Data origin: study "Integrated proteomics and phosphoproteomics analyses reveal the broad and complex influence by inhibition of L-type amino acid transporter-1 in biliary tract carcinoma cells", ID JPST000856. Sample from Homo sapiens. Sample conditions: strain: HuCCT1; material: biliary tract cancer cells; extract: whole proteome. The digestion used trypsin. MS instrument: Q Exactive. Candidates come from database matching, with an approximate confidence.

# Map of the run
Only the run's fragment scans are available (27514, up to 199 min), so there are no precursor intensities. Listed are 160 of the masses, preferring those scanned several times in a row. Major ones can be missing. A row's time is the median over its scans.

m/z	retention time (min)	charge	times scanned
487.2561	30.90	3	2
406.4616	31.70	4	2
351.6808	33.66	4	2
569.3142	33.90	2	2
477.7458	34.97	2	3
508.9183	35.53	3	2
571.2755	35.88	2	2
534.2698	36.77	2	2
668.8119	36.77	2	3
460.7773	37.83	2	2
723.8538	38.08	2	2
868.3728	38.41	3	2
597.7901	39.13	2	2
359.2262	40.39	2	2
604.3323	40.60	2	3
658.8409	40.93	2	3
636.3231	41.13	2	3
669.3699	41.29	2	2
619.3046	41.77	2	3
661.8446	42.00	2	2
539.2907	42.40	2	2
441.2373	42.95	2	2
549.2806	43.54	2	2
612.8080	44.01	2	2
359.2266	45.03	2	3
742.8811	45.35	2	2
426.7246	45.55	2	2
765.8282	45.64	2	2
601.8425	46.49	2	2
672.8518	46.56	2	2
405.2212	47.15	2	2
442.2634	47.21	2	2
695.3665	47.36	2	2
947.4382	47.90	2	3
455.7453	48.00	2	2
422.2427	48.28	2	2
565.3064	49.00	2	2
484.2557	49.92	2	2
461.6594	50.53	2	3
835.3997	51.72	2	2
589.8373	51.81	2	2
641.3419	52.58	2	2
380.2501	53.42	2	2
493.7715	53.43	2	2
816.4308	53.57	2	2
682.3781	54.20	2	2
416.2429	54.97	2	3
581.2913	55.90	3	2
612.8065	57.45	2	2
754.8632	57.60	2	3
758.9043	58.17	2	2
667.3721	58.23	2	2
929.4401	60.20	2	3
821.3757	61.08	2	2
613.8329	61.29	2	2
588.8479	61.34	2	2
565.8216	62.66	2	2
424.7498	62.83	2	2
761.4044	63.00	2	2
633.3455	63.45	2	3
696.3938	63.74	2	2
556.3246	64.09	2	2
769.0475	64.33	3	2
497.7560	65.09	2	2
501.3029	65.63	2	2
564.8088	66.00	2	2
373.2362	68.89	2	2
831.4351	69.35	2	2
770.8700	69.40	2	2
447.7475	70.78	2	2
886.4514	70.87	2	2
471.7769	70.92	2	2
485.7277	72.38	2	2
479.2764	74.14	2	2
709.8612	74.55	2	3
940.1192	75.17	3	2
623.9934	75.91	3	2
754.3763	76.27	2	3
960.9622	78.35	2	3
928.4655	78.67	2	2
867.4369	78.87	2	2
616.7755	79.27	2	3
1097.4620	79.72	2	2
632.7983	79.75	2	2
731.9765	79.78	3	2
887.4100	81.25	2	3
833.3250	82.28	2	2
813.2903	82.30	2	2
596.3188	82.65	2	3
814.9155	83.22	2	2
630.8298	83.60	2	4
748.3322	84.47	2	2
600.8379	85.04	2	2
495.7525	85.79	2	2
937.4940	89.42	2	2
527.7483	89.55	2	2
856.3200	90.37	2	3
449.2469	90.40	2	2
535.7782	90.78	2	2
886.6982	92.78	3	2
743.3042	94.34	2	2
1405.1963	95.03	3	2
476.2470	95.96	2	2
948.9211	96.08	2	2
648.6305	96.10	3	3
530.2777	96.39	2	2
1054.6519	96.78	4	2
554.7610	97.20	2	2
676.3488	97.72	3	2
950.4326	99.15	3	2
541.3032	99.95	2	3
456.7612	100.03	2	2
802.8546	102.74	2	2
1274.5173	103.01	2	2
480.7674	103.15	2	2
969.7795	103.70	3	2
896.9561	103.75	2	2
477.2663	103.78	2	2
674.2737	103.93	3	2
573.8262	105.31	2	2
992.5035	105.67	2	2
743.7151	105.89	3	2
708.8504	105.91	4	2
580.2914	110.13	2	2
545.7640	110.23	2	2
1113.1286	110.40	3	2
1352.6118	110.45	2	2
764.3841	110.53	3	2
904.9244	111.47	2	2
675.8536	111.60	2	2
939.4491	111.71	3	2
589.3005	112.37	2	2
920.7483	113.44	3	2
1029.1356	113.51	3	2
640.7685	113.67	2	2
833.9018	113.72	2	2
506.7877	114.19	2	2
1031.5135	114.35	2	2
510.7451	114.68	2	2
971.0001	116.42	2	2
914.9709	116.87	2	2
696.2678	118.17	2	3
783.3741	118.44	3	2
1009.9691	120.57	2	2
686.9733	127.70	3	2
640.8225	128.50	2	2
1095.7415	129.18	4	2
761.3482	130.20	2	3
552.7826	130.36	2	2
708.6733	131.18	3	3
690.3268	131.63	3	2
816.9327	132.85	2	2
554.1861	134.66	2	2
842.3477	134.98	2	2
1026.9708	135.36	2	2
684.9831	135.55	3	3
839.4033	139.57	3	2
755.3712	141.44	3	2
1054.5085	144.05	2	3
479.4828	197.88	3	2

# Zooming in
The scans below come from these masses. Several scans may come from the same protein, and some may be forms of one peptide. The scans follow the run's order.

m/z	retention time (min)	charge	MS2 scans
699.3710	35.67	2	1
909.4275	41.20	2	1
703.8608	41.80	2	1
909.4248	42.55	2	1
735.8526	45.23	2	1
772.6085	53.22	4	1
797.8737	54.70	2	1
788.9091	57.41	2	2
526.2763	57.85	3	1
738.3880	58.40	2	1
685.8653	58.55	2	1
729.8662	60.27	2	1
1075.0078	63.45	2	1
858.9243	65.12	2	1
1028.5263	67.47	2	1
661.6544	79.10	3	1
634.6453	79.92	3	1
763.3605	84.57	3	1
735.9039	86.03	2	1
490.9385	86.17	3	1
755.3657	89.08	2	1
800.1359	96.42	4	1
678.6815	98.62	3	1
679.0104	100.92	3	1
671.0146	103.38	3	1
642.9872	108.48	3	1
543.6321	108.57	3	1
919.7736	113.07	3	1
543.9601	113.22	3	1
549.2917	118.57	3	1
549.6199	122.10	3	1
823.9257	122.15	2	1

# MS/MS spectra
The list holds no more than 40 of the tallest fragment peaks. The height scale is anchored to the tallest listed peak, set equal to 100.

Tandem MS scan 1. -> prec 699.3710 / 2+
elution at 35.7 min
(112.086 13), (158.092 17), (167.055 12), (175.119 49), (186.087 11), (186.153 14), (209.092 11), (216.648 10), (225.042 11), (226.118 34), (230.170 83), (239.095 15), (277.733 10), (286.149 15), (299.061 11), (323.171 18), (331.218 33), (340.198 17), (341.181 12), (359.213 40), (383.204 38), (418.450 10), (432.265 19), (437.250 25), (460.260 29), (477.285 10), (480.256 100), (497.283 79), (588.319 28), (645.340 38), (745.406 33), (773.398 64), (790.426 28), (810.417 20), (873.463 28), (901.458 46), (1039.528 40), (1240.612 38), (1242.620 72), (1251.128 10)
Best match: (tmt)-ETQGQQPPQR
P(correct): 0.99
From: Y-box-binding protein 1 (YBX1, P67809)
Peak assignments: y4-NH3 at 480.256; cleaved tag at 230.170; y4 at 497.283; b5 at 773.398; y1 at 175.119; b6 at 901.458; b1 at 359.213; y9 at 1039.528; y3-NH3 at 383.204; b4 at 645.340; internal-QP at 226.118; a1 at 331.218; a5 at 745.406; b2 at 460.260; b3 at 588.319; a6 at 873.463; y7 at 810.417; a2 at 432.265; internal-QPP at 323.171; y1-NH3 at 158.092; y2-NH3 at 286.149; imm. R-NH3 at 112.086; internal-QG at 186.087

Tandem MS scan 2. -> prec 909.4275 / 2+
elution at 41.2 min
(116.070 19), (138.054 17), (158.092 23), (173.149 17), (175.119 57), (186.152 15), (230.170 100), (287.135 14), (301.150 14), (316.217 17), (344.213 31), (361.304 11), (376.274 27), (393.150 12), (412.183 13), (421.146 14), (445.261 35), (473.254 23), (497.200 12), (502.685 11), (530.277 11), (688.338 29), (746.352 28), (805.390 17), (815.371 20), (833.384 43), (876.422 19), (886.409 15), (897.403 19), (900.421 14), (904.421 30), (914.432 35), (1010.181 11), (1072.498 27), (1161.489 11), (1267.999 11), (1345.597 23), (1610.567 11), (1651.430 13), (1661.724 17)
Best match: (tmt)-NEGSESAPEGQAQQ(deam)R
P(correct): 0.80
Next best: (tmt)-NEGSESAPEGQAQ(deam)QR, probability 0.10; (tmt)-NEGSESAPEGQ(deam)AQQR, probability 0.05
From: Y-box-binding protein 1 (YBX1, P67809)
Peak assignments, assuming the first: cleaved tag at 230.170; y1 at 175.119; b6 at 833.384; a2 at 445.261; y8 at 914.432; b1 at 344.213; b7 at 904.421; y6 at 688.338; b5 at 746.352; y10 at 1072.498; y1-NH3 at 158.092; y13 at 1345.597; b2 at 473.254; b6-H2O at 815.371; a7 at 876.422; y8-NH3 at 897.403; a1 at 316.217; a6 at 805.390; b7-H2O at 886.409; precursor-H2O 2+ at 900.421; y2-NH3 at 287.135; internal-PEGQ at 412.183; b3 at 530.277

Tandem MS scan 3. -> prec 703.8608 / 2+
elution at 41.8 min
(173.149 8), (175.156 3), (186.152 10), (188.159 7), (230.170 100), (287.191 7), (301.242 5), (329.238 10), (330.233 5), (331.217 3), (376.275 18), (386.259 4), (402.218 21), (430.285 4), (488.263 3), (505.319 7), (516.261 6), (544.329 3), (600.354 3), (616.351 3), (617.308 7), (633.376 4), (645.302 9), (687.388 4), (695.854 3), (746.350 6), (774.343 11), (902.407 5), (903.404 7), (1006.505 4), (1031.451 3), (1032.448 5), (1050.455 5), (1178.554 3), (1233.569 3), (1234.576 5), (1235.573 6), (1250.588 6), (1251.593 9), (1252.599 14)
Best match: (tmt)-GDNEEQEK(tmt)
P(correct): 0.99
From: Nuclear cap-binding protein subunit 2 (NCBP2, P52298)
Peak assignments: cleaved tag at 230.170; b2 at 402.218; y1 at 376.275; b5 at 774.343; b4 at 645.302; y2 at 505.319; a4 at 617.308; b1 at 287.191; a5 at 746.350; b3 at 516.261; b6 at 902.407; y3 at 633.376; y3-NH3 at 616.351; b7 at 1031.451; a3 at 488.263

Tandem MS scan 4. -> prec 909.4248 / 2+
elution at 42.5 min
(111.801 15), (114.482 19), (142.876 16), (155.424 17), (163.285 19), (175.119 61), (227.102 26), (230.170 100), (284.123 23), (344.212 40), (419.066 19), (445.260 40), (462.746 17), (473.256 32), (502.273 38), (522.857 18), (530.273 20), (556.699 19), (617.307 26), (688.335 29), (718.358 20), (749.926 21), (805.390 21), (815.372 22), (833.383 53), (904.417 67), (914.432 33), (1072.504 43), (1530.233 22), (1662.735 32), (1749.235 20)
Best match: (tmt)-NEGSESAPEGQ(deam)AQQR
P(correct): 0.80
Next best: (tmt)-NEGSESAPEGQAQQ(deam)R, probability 0.10; (tmt)-NEGSESAPEGQAQ(deam)QR, probability 0.05
From: Y-box-binding protein 1 (YBX1, P67809)
Peak assignments, assuming the first: cleaved tag at 230.170; b7 at 904.417; y1 at 175.119; b6 at 833.383; y10 at 1072.504; a2 at 445.260; b1 at 344.212; y4 at 502.273; y8 at 914.432; b2 at 473.256; y6 at 688.335; internal-PE at 227.102; b4 at 617.307; internal-PEG at 284.123; b6-H2O at 815.372; a6 at 805.390; b3 at 530.273

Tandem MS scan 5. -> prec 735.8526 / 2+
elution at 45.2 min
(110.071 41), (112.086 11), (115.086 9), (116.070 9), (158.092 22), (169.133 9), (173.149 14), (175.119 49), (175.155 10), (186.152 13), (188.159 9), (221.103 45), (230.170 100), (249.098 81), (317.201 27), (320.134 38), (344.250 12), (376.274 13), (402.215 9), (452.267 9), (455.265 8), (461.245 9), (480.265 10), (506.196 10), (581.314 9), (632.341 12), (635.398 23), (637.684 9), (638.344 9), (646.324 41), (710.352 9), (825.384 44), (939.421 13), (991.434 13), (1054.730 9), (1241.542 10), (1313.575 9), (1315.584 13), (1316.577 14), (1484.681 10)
Best match: (tmt)-SYTEDNASQAR
P(correct): 0.99
From: Eukaryotic translation initiation factor 3 subunit M (EIF3M, Q7L2H7)
Peak assignments: cleaved tag at 230.170; y1 at 175.119; b5 at 825.384; y6 at 646.324; b1 at 317.201; y1-NH3 at 158.092; b6 at 939.421; y9 at 991.434; imm. R-NH3 at 112.086; b2 at 480.265; b3 at 581.314; b4 at 710.352; y4 at 461.245; a2 at 452.267

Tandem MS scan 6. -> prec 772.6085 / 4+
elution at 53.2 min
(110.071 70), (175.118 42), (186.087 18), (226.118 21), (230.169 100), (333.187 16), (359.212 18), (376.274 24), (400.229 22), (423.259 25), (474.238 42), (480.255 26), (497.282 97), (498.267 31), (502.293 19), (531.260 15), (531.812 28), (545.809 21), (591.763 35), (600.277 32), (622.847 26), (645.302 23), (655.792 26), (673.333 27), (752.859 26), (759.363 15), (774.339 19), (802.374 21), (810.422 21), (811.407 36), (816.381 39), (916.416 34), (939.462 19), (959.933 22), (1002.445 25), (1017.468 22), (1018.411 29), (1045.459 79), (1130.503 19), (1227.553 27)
Relative to scan 1, this peptide measures about 1689.68 Da heavier. Recurring here: scan 1's b1, y1 and y4.
Best match: (tmt)-EDGNEEDK(tmt)ENQGDETQGQQ(deam)PPQR
P(correct): 0.55
Next best: (tmt)-EDGNEEDK(tmt)ENQGDETQGQ(deam)QPPQR, probability 0.30; (tmt)-EDGNEEDK(tmt)ENQGDETQ(deam)GQQPPQR, probability 0.15
From: Y-box-binding protein 1 (YBX1, P67809)
Peak assignments, assuming the first: cleaved tag at 230.169; y4 at 497.282; b2 at 474.238; y1 at 175.118; y7 at 811.407; b7 at 1018.411; y4-NH3 at 480.255; b9 2+ at 752.859; b4 at 645.302; b13 2+ at 959.933; y3 at 400.229; b16-NH3 2+ at 1130.503; y8 at 939.462; b5 at 774.339; b1 at 359.212; b3 at 531.260

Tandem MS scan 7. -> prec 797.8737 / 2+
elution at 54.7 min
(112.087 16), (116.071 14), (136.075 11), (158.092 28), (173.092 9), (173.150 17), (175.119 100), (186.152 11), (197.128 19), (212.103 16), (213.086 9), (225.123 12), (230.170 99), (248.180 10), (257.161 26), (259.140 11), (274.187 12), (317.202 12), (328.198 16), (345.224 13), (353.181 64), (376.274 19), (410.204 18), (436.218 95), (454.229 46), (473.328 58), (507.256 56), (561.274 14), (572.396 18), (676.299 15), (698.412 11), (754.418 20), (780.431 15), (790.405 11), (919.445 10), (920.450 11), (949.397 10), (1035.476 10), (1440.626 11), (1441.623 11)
Best match: (tmt)-SEDDESGAGELTR
P(correct): 0.99
From: DNA replication licensing factor MCM7 (MCM7, P33993)
Peak assignments: y1 at 175.119; cleaved tag at 230.170; y1-NH3 at 158.092; imm. R-NH3 at 112.087; b4 at 676.299; b3 at 561.274; b1 at 317.202; y2-NH3 at 259.140; y9 isotope at 920.450; y8 at 790.405; y9 at 919.445; b7 at 949.397

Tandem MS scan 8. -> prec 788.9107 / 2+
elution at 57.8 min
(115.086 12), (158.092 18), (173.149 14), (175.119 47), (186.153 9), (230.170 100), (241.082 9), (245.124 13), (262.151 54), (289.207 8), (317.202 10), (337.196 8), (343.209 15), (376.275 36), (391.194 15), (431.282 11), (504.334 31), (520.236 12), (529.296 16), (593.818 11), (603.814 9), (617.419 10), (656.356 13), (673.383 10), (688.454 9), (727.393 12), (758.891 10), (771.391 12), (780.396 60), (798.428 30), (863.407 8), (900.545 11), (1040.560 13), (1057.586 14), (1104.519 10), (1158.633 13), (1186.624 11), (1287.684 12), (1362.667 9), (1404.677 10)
Best match: (tmt)-SRAEAALEEESR
P(correct): 0.99
From: SWI/SNF-related matrix-associated actin-dependent regulator of chromatin subfamily E member 1 (SMARCE1, Q969G3)
Peak assignments: cleaved tag at 230.170; precursor-NH3 2+ at 780.396; y2 at 262.151; y1 at 175.119; b6-NH3 at 798.428; y1-NH3 at 158.092; b8 2+ at 529.296; y3 at 391.194; b8 at 1057.586; b8-NH3 at 1040.560; b4-NH3 at 656.356; a9 at 1158.633; y2-NH3 at 245.124; y4 at 520.236; b5-NH3 at 727.393; b9 2+ at 593.818; b9 at 1186.624; b1 at 317.202; y10 at 1104.519; b4 at 673.383; a1 at 289.207

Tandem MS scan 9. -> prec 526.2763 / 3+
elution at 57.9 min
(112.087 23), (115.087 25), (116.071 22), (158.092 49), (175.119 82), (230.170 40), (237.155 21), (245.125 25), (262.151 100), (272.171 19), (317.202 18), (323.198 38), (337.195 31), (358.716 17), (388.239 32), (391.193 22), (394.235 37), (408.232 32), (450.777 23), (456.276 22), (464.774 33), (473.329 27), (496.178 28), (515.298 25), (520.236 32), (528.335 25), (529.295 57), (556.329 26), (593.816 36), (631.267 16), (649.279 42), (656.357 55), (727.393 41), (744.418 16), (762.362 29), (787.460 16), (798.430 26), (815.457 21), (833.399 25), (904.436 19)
The same neutral mass as scan 8, at another charge and at about the same time. Recurring here: scan 8's b1, b8 2+, b9 2+, y1, y2, y3 and y4.
Best match: (tmt)-SRAEAALEEESR
P(correct): 0.99
From: SWI/SNF-related matrix-associated actin-dependent regulator of chromatin subfamily E member 1 (SMARCE1, Q969G3)
Peak assignments: y2 at 262.151; y1 at 175.119; b8 2+ at 529.295; b4-NH3 at 656.357; y1-NH3 at 158.092; y5 at 649.279; b5-NH3 at 727.393; cleaved tag at 230.170; b9 2+ at 593.816; b7 2+ at 464.774; b6 2+ at 408.232; y4 at 520.236; b4 2+ at 337.195; y6 at 762.362; b6-NH3 at 798.430; y7 at 833.399; y2-NH3 at 245.125; imm. R-NH3 at 112.087; y3 at 391.193; b2-NH3 at 456.276; b6 at 815.457; b2 2+ at 237.155; y8 at 904.436; b1 at 317.202; a6 at 787.460; b5 at 744.418; y5-H2O at 631.267

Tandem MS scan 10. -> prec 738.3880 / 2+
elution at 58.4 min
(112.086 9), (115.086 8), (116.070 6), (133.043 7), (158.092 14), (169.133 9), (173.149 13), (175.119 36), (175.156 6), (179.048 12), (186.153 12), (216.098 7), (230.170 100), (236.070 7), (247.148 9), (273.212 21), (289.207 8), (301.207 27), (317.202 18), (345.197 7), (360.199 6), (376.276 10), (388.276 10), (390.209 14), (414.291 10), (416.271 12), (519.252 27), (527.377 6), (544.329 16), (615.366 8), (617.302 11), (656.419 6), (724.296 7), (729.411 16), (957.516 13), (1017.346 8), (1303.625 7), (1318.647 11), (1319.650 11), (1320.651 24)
Best match: (tmt)-SVQANLDQ(deam)SQR
P(correct): 0.90
Next best: (tmt)-SVQANLDQSQ(deam)R, probability 0.10
From: Inverted formin-2 (INF2, Q27J81)
Peak assignments, assuming the first: cleaved tag at 230.170; y1 at 175.119; y4 at 519.252; b1 at 317.202; b5 at 729.411; b3 at 544.329; y1-NH3 at 158.092; y3 at 390.209; b7 at 957.516; b2 at 416.271; a2 at 388.276; imm. R-NH3 at 112.086; a1 at 289.207; b4 at 615.366

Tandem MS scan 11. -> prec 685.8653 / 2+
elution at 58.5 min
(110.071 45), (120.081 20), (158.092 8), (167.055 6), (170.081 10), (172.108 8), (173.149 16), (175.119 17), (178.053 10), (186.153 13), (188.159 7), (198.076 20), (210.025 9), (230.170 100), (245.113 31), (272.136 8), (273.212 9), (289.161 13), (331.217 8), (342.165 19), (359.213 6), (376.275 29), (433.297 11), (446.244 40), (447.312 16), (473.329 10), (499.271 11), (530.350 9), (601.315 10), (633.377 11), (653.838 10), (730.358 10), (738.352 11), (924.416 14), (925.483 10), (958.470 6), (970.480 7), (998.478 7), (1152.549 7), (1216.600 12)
Best match: (tmt)-TDYEGQ(deam)AK(tmt)
P(correct): 0.98
From: Acylglycerol kinase, mitochondrial (AGK, Q53H12)
Peak assignments: cleaved tag at 230.170; b2 at 446.244; y1 at 376.275; y2 at 447.312; b6 at 924.416; y4 at 633.377; b4 at 738.352; y6 at 925.483; b1 at 331.217

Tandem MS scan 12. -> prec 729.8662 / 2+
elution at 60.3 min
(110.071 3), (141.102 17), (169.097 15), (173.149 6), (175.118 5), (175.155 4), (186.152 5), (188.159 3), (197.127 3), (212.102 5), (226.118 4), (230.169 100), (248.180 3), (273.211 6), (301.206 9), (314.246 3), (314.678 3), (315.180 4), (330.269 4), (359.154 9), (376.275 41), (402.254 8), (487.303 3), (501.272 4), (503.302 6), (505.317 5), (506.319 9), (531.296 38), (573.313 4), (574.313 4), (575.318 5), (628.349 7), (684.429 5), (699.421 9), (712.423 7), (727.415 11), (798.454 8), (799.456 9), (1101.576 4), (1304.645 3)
Best match: (tmt)-ATEPVATSNPAGD
P(correct): 0.99
From: Inverted formin-2 (INF2, Q27J81)
Peak assignments: cleaved tag at 230.169; b3 at 531.296; b5 at 727.415; y4 at 359.154; a5 at 699.421; b1 at 301.206; b6 at 798.454; b2 at 402.254; b4 at 628.349; a1 at 273.211; a3 at 503.302; internal-PAG at 226.118

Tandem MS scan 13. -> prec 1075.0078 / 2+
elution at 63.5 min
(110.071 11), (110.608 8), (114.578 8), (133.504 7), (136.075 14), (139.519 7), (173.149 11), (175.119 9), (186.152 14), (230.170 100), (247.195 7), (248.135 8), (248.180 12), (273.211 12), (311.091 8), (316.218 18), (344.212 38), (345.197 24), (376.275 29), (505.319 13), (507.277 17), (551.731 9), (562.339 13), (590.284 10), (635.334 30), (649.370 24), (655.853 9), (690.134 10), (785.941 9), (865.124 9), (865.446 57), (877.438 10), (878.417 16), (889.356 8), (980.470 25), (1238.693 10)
Best match: (tmt)-NYQQN(deam)YQN(deam)SESGEK(tmt)
P(correct): 0.50
Next best: (tmt)-NYQQ(deam)NYQN(deam)SESGEK(tmt), probability 0.30; (tmt)-NYQQNYQ(deam)N(deam)SESGEK(tmt), probability 0.15
From: Y-box-binding protein 1 (YBX1, P67809)
Peak assignments, assuming the first: cleaved tag at 230.170; y6 at 865.446; b1 at 344.212; b3 at 635.334; y1 at 376.275; y7 at 980.470; y4 at 649.370; a1 at 316.218; b2 at 507.277; b5 at 878.417; imm. Y at 136.075; y2 at 505.319; y3 at 562.339

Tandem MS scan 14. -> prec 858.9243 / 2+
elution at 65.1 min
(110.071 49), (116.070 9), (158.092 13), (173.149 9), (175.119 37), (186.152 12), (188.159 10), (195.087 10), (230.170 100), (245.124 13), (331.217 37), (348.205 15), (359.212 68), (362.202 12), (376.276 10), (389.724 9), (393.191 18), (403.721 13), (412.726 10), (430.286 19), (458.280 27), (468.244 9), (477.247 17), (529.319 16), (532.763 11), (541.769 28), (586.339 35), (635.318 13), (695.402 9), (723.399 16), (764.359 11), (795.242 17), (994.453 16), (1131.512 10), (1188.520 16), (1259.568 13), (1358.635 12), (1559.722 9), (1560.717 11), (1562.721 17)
Best match: none found

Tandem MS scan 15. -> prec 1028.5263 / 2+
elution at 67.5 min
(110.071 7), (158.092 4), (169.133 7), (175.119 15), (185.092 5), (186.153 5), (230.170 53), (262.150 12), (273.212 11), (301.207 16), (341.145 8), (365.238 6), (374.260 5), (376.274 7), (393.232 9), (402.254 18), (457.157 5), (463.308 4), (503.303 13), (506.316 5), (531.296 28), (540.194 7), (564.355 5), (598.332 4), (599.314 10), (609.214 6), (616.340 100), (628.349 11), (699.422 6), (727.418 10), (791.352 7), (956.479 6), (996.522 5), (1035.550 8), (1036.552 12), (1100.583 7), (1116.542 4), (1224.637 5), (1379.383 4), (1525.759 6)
Against scan 12, this peptide measures about 597.32 Da heavier. The peaks in common include scan 12's b1, b2, b3, b4 and b5. Shifted by that mass: that scan's y4 to 956.479 (y10 here).
Best match: (tmt)-ATEPVATSNPAGDPVGSTR
P(correct): 0.90
From: Inverted formin-2 (INF2, Q27J81)
Peak assignments: y6 at 616.340; cleaved tag at 230.170; b3 at 531.296; b2 at 402.254; b1 at 301.207; y1 at 175.119; a3 at 503.303; b4 at 628.349; a1 at 273.212; y6-NH3 at 599.314; b5 at 727.418; internal-PAGD at 341.145; b9 at 1100.583; a5 at 699.422; y10 at 956.479; y16 at 1525.759; a2 at 374.260; y6-H2O at 598.332; y1-NH3 at 158.092

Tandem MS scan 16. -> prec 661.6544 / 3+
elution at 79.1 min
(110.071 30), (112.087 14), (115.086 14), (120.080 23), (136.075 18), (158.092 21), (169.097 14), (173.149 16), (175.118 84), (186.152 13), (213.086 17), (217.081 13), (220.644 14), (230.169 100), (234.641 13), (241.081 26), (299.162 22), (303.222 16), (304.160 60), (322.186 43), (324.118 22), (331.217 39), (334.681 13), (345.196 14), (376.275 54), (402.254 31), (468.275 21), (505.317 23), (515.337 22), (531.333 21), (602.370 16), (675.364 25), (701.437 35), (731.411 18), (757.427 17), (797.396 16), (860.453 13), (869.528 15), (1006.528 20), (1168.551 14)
Best match: (tmt)-TALSEEEEEEREFR
P(correct): 0.99
From: Midasin (MDN1, Q9NU22)
Peak assignments: cleaved tag at 230.169; y1 at 175.118; y2 at 322.186; b1 at 331.217; b2 at 402.254; imm. F at 120.080; b3 at 515.337; y1-NH3 at 158.092; b5 at 731.411; b4 at 602.370; a1 at 303.222; imm. R-NH3 at 112.087; b6 at 860.453

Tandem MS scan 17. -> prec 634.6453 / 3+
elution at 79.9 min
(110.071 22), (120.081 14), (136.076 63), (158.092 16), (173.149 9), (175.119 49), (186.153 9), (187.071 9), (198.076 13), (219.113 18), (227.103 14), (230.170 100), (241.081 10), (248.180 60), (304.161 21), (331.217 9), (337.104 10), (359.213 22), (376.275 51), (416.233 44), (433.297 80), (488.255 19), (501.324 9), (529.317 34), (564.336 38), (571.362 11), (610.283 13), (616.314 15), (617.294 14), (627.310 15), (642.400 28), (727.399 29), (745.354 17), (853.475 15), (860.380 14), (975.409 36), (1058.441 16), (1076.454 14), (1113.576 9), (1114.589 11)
Best match: (tmt)-EEQQ(deam)DDTVYMGK(tmt)
P(correct): 0.60
Next best: (tmt)-EEQ(deam)QDDTVYMGK(tmt), probability 0.35
From: Dynactin subunit 1 (DCTN1, Q14203)
Peak assignments, assuming the first: cleaved tag at 230.170; y2 at 433.297; imm. Y at 136.076; y1 at 376.275; y3 at 564.336; b6 at 975.409; y4 at 727.399; b1 at 359.213; b2 at 488.255; b4 at 745.354; b7-H2O at 1058.441; b3 at 616.314; b7 at 1076.454; b5 at 860.380; a1 at 331.217

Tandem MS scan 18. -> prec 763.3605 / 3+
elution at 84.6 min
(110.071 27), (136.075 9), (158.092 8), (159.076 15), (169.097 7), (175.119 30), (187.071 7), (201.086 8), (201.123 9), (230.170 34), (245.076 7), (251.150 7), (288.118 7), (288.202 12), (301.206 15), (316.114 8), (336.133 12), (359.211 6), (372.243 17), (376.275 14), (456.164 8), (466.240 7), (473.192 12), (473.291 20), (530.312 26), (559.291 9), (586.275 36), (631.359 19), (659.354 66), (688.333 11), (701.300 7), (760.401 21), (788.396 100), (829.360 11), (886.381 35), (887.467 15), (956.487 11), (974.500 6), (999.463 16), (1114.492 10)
Best match: (tmt)-AATGEEVSAEDLGGADLHC(cam)R(cit)
P(correct): 0.90
From: Methylcrotonoyl-CoA carboxylase beta chain, mitochondrial (MCCC2, Q9HCC0)
Peak assignments: b6 at 788.396; b5 at 659.354; y4 at 586.275; y8 at 886.381; cleaved tag at 230.170; imm. H at 110.071; b4 at 530.312; a6 at 760.401; b3 at 473.291; a5 at 631.359; b2 at 372.243; y9 at 999.463; y1-NH3 at 159.076; b7 at 887.467; b1 at 301.206; y2 at 336.133; y3 at 473.192; b8-H2O at 956.487; y7 at 829.360; y10 at 1114.492; y1-H2O at 158.092; y3-NH3 at 456.164; internal-GEE at 316.114; internal-AE at 201.086; internal-LH at 251.150; y5 at 701.300; internal-GE at 187.071; internal-ED at 245.076; internal-TGE at 288.118; b8 at 974.500

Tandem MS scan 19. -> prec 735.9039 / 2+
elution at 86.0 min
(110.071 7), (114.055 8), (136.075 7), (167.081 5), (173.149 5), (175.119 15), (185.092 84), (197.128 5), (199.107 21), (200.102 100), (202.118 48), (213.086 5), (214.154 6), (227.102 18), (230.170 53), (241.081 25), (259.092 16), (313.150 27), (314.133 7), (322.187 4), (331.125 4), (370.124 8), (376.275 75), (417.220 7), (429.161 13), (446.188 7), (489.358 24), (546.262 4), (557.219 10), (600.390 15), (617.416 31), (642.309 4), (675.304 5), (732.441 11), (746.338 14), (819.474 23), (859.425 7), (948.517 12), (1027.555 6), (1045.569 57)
Best match: (ac)-AAQIPESDQIK(tmt)
P(correct): 0.99
From: Mitochondrial import inner membrane translocase subunit Tim9 (TIMM9, Q9Y5J7)
Peak assignments: internal-AQ at 200.102; b2 at 185.092; y1 at 376.275; y7 at 1045.569; cleaved tag at 230.170; y3 at 617.416; b3 at 313.150; y2 at 489.358; y5 at 819.474; internal-PE-CO at 199.107; internal-PE at 227.102; y3-NH3 at 600.390; internal-PESD at 429.161; y6 at 948.517; y4 at 732.441; internal-PESDQ at 557.219; b1 at 114.055; internal-PES at 314.133; y7-H2O at 1027.555; b2-H2O at 167.081; internal-SDQ at 331.125

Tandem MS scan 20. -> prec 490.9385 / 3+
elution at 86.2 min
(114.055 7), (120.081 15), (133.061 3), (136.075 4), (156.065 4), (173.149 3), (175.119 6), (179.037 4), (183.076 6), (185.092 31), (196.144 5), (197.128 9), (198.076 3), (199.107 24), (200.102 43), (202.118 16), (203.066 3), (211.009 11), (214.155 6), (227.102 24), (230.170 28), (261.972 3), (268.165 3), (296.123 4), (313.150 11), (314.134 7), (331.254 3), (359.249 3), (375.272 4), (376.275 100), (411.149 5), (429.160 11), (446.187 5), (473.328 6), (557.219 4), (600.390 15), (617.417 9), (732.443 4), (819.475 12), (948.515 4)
The same neutral mass as scan 19, in a different charge state and at about the same time. The peaks in common include that scan's b1, b2, b3, y1, y3, y4, y5 and y6.
Best match: (ac)-AAQIPESDQIK(tmt)
P(correct): 0.99
From: Mitochondrial import inner membrane translocase subunit Tim9 (TIMM9, Q9Y5J7)
Peak assignments: y1 at 376.275; internal-AQ at 200.102; b2 at 185.092; cleaved tag at 230.170; internal-PE-CO at 199.107; internal-PE at 227.102; y3-NH3 at 600.390; y5 at 819.475; internal-PESD at 429.160; b3 at 313.150; y3 at 617.417; internal-PES at 314.134; b1 at 114.055; y6 at 948.515; internal-PESDQ at 557.219; b3-NH3 at 296.123; y4 at 732.443; y1-NH3 at 359.249; internal-SD at 203.066

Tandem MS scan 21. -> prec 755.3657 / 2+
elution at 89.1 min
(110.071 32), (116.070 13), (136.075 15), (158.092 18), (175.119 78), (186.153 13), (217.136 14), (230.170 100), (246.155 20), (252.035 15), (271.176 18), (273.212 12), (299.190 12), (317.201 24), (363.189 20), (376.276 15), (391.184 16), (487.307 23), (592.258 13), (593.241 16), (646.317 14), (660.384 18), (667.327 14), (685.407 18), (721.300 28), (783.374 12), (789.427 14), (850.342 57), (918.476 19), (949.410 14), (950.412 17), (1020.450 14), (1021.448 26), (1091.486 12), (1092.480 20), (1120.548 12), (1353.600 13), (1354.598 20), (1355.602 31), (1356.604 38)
Best match: (tmt)-C(cam)SN(deam)EEVAAMIR
P(correct): 0.85
Next best: (tmt)-SC(cam)N(deam)EEVAAMIR, probability 0.10
From: Inverted formin-2 (INF2, Q27J81)
Peak assignments, assuming the first: cleaved tag at 230.170; y1 at 175.119; b5 at 850.342; b4 at 721.300; y8 at 918.476; y1-NH3 at 158.092; y2-NH3 at 271.176; y6 at 660.384; b6 isotope at 950.412; b6 at 949.410; b7 at 1020.450; y7 at 789.427; b3 at 592.258; b8 at 1091.486

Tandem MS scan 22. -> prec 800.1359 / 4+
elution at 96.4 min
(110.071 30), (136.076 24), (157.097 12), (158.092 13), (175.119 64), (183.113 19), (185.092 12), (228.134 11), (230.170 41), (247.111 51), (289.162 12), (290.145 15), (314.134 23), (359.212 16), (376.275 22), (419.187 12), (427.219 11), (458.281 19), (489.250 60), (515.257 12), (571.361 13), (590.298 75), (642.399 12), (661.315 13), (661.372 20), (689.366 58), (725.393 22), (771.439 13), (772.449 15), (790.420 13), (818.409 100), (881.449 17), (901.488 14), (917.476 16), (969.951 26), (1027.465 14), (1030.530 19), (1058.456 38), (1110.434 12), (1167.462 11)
Best match: (tmt)-SGDTVEVQVN(deam)GNLVREPDHMELEEDR
P(correct): 0.90
From: Proton-coupled zinc antiporter SLC30A1 (SLC30A1, Q9Y6M5)
Peak assignments: b6 at 818.409; b4 at 590.298; y1 at 175.119; b3 at 489.250; b5 at 689.366; cleaved tag at 230.170; y8 at 1058.456; imm. H at 110.071; y16 2+ at 969.951; a5 at 661.372; b7 at 917.476; y2 at 290.145; y17 2+ at 1027.465; y5 at 661.315; y1-NH3 at 158.092; y3 at 419.187; internal-VQ at 228.134

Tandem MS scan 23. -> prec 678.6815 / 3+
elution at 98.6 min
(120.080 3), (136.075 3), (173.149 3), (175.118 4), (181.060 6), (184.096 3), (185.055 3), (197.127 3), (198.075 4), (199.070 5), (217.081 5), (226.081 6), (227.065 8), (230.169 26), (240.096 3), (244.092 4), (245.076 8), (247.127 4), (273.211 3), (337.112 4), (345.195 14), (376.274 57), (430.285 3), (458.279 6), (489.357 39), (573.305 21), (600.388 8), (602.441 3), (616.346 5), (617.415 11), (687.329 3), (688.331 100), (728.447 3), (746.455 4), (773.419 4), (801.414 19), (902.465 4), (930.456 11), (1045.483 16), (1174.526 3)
Best match: (tmt)-DLDDIEDENEQLK(tmt)
P(correct): 0.99
From: PRKC apoptosis WT1 regulator protein (PAWR, Q96IZ0)
Peak assignments: b4 at 688.331; y1 at 376.274; y2 at 489.357; cleaved tag at 230.169; b3 at 573.305; b5 at 801.414; b7 at 1045.483; b1 at 345.195; b6 at 930.456; y3 at 617.415; y3-NH3 at 600.388; internal-ED-H2O at 227.065; internal-ED at 245.076; b2 at 458.279; internal-EN-H2O at 226.081; internal-ED-CO at 217.081; internal-EN at 244.092; y4 at 746.455; a5 at 773.419; a6 at 902.465; b8 at 1174.526; y4-H2O at 728.447; a2 at 430.285

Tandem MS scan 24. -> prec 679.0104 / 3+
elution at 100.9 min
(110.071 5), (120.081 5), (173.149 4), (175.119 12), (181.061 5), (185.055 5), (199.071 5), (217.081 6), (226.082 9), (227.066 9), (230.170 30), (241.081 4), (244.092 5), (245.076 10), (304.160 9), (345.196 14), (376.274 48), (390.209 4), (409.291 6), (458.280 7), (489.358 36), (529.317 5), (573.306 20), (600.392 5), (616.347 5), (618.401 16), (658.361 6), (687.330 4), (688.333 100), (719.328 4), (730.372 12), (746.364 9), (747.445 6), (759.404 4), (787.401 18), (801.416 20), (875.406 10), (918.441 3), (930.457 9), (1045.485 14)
Compared with scan 23, this peptide measures about 0.99 Da heavier. Shared peaks include that scan's b2, b3, b4, b5, b6, b7, y1 and y2. Shifted by that mass: that scan's y3 to 618.401, y4 to 747.445.
Best match: (tmt)-DLDDIEDENEQ(deam)LK(tmt)
P(correct): 0.99
From: PRKC apoptosis WT1 regulator protein (PAWR, Q96IZ0)
Peak assignments: b4 at 688.333; y1 at 376.274; y2 at 489.358; cleaved tag at 230.170; b5 at 801.416; b3 at 573.306; y3 at 618.401; b7 at 1045.485; b1 at 345.196; internal-ED at 245.076; internal-ED-H2O at 227.066; b6 at 930.457; internal-EN-H2O at 226.082; b2 at 458.280; y4 at 747.445; internal-ED-CO at 217.081; internal-EN at 244.092; y3-H2O at 600.392

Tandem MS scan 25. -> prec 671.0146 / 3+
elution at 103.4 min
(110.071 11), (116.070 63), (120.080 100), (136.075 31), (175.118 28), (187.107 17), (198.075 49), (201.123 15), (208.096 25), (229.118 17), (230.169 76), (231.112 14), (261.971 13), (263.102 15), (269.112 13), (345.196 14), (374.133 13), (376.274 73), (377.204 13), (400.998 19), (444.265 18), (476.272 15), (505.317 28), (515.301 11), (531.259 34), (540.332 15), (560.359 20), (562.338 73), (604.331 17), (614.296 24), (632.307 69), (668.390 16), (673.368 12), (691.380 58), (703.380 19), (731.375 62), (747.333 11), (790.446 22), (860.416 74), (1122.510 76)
Best match: (tmt)-DGETVEFDVVEGEK(tmt)
P(correct): 0.99
From: Y-box-binding protein 1 (YBX1, P67809) (or a close relative)
Peak assignments: imm. F at 120.080; cleaved tag at 230.169; b8 at 1122.510; b6 at 860.416; y3 at 562.338; y1 at 376.274; b4 at 632.307; b5 at 731.375; y4 at 691.380; b3 at 531.259; y2 at 505.317; b4-H2O at 614.296; y5 at 790.446; a5 at 703.380; internal-VE at 229.118; internal-TV at 201.123; internal-FD at 263.102; b1 at 345.196; y4-H2O at 673.368

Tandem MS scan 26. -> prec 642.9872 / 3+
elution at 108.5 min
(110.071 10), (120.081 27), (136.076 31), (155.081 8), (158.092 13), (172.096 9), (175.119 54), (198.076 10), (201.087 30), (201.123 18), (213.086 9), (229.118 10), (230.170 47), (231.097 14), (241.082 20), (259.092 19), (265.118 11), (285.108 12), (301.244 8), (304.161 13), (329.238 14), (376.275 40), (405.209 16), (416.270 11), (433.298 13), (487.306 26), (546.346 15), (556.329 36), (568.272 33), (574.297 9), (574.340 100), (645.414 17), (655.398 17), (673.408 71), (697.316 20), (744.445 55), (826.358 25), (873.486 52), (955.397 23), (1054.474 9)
Best match: (tmt)-VSASVAEVQ(deam)EQ(deam)YTER
P(correct): 0.99
From: Inverted formin-2 (INF2, Q27J81)
Peak assignments: b4 at 574.340; b5 at 673.408; b6 at 744.445; y1 at 175.119; b7 at 873.486; cleaved tag at 230.170; b4-H2O at 556.329; y4 at 568.272; imm. Y at 136.076; internal-AE at 201.087; b3 at 487.306; y6 at 826.358; y7 at 955.397; y5 at 697.316; internal-Q(deam)E-H2O at 241.082; internal-Q(deam)E at 259.092; internal-EV-CO at 201.123; a5 at 645.414; b5-H2O at 655.398; y3 at 405.209; a4 at 546.346; b1 at 329.238; internal-TE at 231.097; y2 at 304.161; y1-NH3 at 158.092; b2 at 416.270; internal-YT at 265.118; internal-EV at 229.118; y8 at 1054.474; internal-TE-H2O at 213.086; a1 at 301.244

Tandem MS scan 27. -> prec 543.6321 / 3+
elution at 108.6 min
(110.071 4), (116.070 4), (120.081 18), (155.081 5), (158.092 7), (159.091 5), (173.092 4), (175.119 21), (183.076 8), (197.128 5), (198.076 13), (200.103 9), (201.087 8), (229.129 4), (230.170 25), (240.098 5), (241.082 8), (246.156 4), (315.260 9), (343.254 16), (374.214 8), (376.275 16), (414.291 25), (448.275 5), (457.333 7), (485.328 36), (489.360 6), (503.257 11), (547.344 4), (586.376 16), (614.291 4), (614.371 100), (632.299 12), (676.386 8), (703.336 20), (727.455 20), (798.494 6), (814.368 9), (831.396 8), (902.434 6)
Best match: (tmt)-IAAEIAQAEEQAR
P(correct): 0.99
From: SWI/SNF-related matrix-associated actin-dependent regulator of chromatin subfamily E member 1 (SMARCE1, Q969G3)
Peak assignments: b4 at 614.371; b3 at 485.328; cleaved tag at 230.170; b2 at 414.291; y1 at 175.119; b5 at 727.455; y6 at 703.336; a4 at 586.376; b1 at 343.254; y5 at 632.299; y4 at 503.257; a1 at 315.260; internal-AQ at 200.103; y7-NH3 at 814.368; y7 at 831.396; internal-AE-H2O at 183.076; internal-AE at 201.087; y3 at 374.214; y1-NH3 at 158.092; a3 at 457.333; y8 at 902.434; b6 at 798.494; y2 at 246.156; internal-AE-CO at 173.092; y2-NH3 at 229.129; y5-H2O at 614.291

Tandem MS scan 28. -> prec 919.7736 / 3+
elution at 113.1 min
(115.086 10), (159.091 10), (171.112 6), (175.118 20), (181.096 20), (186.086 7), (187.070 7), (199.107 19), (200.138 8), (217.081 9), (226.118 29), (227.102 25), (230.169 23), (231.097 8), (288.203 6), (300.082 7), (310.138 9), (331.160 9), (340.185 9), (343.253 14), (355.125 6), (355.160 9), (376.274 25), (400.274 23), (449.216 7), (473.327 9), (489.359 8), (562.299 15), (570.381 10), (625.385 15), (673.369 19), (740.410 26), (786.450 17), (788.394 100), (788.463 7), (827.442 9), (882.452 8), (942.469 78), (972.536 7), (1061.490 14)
Best match: no reliable match

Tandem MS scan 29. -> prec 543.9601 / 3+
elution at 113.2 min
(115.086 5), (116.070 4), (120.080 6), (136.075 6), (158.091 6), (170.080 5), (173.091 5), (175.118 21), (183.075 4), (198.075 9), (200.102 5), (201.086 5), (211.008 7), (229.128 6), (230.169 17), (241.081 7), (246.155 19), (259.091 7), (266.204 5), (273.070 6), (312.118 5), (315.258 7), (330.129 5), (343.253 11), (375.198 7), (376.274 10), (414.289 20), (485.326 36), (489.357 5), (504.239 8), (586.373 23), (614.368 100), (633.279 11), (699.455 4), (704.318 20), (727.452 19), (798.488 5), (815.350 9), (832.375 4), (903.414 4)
Against scan 27, this peptide measures about 0.98 Da heavier. The peaks in common include scan 27's b1, b2, b3, b4, b5, b6, y1 and y2. Shifted by that mass: that scan's y3 to 375.198, y4 to 504.239, y5 to 633.279, y6 to 704.318, y7 to 832.375.
Best match: (tmt)-IAAEIAQAEEQ(deam)AR
P(correct): 0.99
From: SWI/SNF-related matrix-associated actin-dependent regulator of chromatin subfamily E member 1 (SMARCE1, Q969G3)
Peak assignments: b4 at 614.368; b3 at 485.326; a4 at 586.373; y1 at 175.118; b2 at 414.289; y6 at 704.318; y2 at 246.155; b5 at 727.452; cleaved tag at 230.169; b1 at 343.253; y5 at 633.279; y7-NH3 at 815.350; y4 at 504.239; internal-EE-H2O at 241.081; internal-EE at 259.091; a1 at 315.258; y3 at 375.198; y1-NH3 at 158.091; y2-NH3 at 229.128; internal-AQ at 200.102; internal-AE at 201.086; internal-AE-CO at 173.091; b6 at 798.488; internal-AEE at 330.129; internal-AEE-H2O at 312.118; a5 at 699.455; y7 at 832.375; internal-AE-H2O at 183.075; y8 at 903.414

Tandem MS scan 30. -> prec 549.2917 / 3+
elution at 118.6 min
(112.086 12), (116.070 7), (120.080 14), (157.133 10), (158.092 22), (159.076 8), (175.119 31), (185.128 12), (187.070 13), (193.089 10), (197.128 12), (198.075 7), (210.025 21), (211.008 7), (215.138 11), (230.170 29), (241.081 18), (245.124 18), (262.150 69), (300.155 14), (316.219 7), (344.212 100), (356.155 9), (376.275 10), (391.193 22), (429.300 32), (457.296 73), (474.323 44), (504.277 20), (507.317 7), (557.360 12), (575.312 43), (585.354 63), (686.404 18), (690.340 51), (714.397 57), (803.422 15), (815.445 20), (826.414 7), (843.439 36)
Best match: (tmt)-NLQEEIDALESR
P(correct): 0.99
From: Prefoldin subunit 4 (PFDN4, Q9NQP4)
Peak assignments: b1 at 344.212; b2 at 457.296; y2 at 262.150; b3 at 585.354; b4 at 714.397; y6 at 690.340; y5 at 575.312; b5 at 843.439; a2 at 429.300; y1 at 175.119; cleaved tag at 230.170; y1-NH3 at 158.092; y3 at 391.193; y4 at 504.277; a5 at 815.445; y2-NH3 at 245.124; a4 at 686.404; y7 at 803.422; internal-IDA at 300.155; internal-DA at 187.070; internal-AL at 185.128; imm. R-NH3 at 112.086; a3 at 557.360; internal-AL-CO at 157.133; internal-DA-CO at 159.076; b5-NH3 at 826.414; a1 at 316.219

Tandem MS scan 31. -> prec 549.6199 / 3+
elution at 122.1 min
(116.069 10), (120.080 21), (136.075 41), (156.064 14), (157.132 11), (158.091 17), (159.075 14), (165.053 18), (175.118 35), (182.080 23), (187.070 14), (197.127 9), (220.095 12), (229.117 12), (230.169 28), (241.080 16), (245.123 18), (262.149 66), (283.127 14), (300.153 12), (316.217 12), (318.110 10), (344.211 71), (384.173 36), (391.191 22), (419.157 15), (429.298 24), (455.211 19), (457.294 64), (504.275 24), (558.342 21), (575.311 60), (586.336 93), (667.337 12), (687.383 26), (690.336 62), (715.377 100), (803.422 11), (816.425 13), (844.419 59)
Compared with scan 30, this peptide measures about 0.98 Da heavier. The peaks in common include that scan's b2, y1, y2, y3, y4, y5, y6 and y7. Moved by the same mass: that scan's b3 to 586.336, b4 to 715.377, b5 to 844.419.
Best match: (tmt)-NLQ(deam)EEIDALESR
P(correct): 0.99
From: Prefoldin subunit 4 (PFDN4, Q9NQP4)
Peak assignments: b4 at 715.377; b3 at 586.336; b1 at 344.211; y2 at 262.149; b2 at 457.294; y6 at 690.336; y5 at 575.311; b5 at 844.419; y1 at 175.118; cleaved tag at 230.169; a4 at 687.383; y4 at 504.275; a2 at 429.298; y3 at 391.191; a3 at 558.342; y2-NH3 at 245.123; y1-NH3 at 158.091; internal-DA at 187.070; internal-DA-CO at 159.075; a5 at 816.425; internal-IDA at 300.153; internal-ID at 229.117; a1 at 316.217; y7 at 803.422

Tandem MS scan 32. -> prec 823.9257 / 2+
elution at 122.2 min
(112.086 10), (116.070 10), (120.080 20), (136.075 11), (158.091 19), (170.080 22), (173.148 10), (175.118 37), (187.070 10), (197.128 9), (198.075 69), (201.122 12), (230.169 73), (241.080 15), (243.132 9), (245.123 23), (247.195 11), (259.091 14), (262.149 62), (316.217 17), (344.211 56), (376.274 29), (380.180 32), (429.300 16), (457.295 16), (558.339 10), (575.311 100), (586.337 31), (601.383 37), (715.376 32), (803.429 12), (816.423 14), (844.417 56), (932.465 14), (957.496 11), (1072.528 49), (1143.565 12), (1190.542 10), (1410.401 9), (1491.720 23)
The same neutral mass as scan 31, in a different charge state and at about the same time. Recurring here: scan 31's b1, b2, b3, b4, b5, y1, y2 and y5.
Best match: (tmt)-NLQ(deam)EEIDALESR
P(correct): 0.99
From: Prefoldin subunit 4 (PFDN4, Q9NQP4)
Peak assignments: y5 at 575.311; cleaved tag at 230.169; y2 at 262.149; b1 at 344.211; b5 at 844.417; b7 at 1072.528; y1 at 175.118; b4 at 715.376; b3 at 586.337; y2-NH3 at 245.123; y1-NH3 at 158.091; a1 at 316.217; a2 at 429.300; b2 at 457.295; internal-Q(deam)E-H2O at 241.080; internal-Q(deam)E at 259.091; y8 at 932.465; a5 at 816.423; b8 at 1143.565; b6 at 957.496; a3 at 558.339; y10 at 1190.542; imm. R-NH3 at 112.086; internal-DA at 187.070; internal-LQ(deam) at 243.132

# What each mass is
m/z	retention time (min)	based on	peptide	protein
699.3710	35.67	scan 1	(tmt)-ETQGQQPPQR	YBX1
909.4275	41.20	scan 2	(tmt)-NEGSESAPEGQAQQ(deam)R (site uncertain)	YBX1
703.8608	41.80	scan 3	(tmt)-GDNEEQEK(tmt)	NCBP2
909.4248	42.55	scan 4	(tmt)-NEGSESAPEGQ(deam)AQQR (site uncertain)	YBX1
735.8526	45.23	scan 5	(tmt)-SYTEDNASQAR	EIF3M
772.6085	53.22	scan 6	(tmt)-EDGNEEDK(tmt)ENQGDETQGQQ(deam)PPQR (site uncertain)	YBX1
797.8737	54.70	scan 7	(tmt)-SEDDESGAGELTR	MCM7
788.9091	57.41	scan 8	(tmt)-SRAEAALEEESR	SMARCE1
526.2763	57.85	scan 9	(tmt)-SRAEAALEEESR	SMARCE1
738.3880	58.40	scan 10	(tmt)-SVQANLDQ(deam)SQR (site uncertain)	INF2
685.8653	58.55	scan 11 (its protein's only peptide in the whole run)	(tmt)-TDYEGQ(deam)AK(tmt)	AGK (rests on one peptide)
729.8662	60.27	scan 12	(tmt)-ATEPVATSNPAGD	INF2
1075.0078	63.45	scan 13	(tmt)-NYQQN(deam)YQN(deam)SESGEK(tmt) (site uncertain)	YBX1
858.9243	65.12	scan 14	unlabelled	-
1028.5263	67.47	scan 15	(tmt)-ATEPVATSNPAGDPVGSTR	INF2
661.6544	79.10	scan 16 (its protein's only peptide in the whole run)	(tmt)-TALSEEEEEEREFR	MDN1 (rests on one peptide)
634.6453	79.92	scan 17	(tmt)-EEQQ(deam)DDTVYMGK(tmt) (site uncertain)	DCTN1
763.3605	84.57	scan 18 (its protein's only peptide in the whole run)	(tmt)-AATGEEVSAEDLGGADLHC(cam)R(cit)	MCCC2 (rests on one peptide)
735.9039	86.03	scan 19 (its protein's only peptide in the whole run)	(ac)-AAQIPESDQIK(tmt)	TIMM9 (rests on one peptide)
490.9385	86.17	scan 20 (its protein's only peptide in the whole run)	(ac)-AAQIPESDQIK(tmt)	TIMM9 (rests on one peptide)
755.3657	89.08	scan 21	(tmt)-C(cam)SN(deam)EEVAAMIR	INF2
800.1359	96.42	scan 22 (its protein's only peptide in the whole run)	(tmt)-SGDTVEVQVN(deam)GNLVREPDHMELEEDR	SLC30A1 (rests on one peptide)
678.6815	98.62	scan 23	(tmt)-DLDDIEDENEQLK(tmt)	PAWR
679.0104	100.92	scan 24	(tmt)-DLDDIEDENEQ(deam)LK(tmt)	PAWR
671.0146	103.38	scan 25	(tmt)-DGETVEFDVVEGEK(tmt)	YBX1 (or a close relative)
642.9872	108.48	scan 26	(tmt)-VSASVAEVQ(deam)EQ(deam)YTER	INF2
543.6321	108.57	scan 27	(tmt)-IAAEIAQAEEQAR	SMARCE1
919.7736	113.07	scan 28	unlabelled	-
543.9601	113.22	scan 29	(tmt)-IAAEIAQAEEQ(deam)AR	SMARCE1
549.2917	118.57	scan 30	(tmt)-NLQEEIDALESR	PFDN4
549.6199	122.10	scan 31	(tmt)-NLQ(deam)EEIDALESR	PFDN4
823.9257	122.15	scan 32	(tmt)-NLQ(deam)EEIDALESR	PFDN4

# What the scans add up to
- Scans 1, 2, 4, 6, 13 and 25: 5 peptides of Y-box-binding protein 1 (YBX1, P67809). These scans cover residues 105-118, 157-185 and 257-279 of its 324 residues. 1 of the peptides could also come from a close relative.
- Scans 8, 9, 27 and 29: 2 peptides of SWI/SNF-related matrix-associated actin-dependent regulator of chromatin subfamily E member 1 (SMARCE1, Q969G3). These scans cover residues 147-158 and 285-297 of its 411 residues.
- Scans 10, 12, 15, 21 and 26: 5 peptides of Inverted formin-2 (INF2, Q27J81). These scans cover residues 359-369, 650-660, 854-868 and 1010-1028 of its 1249 residues.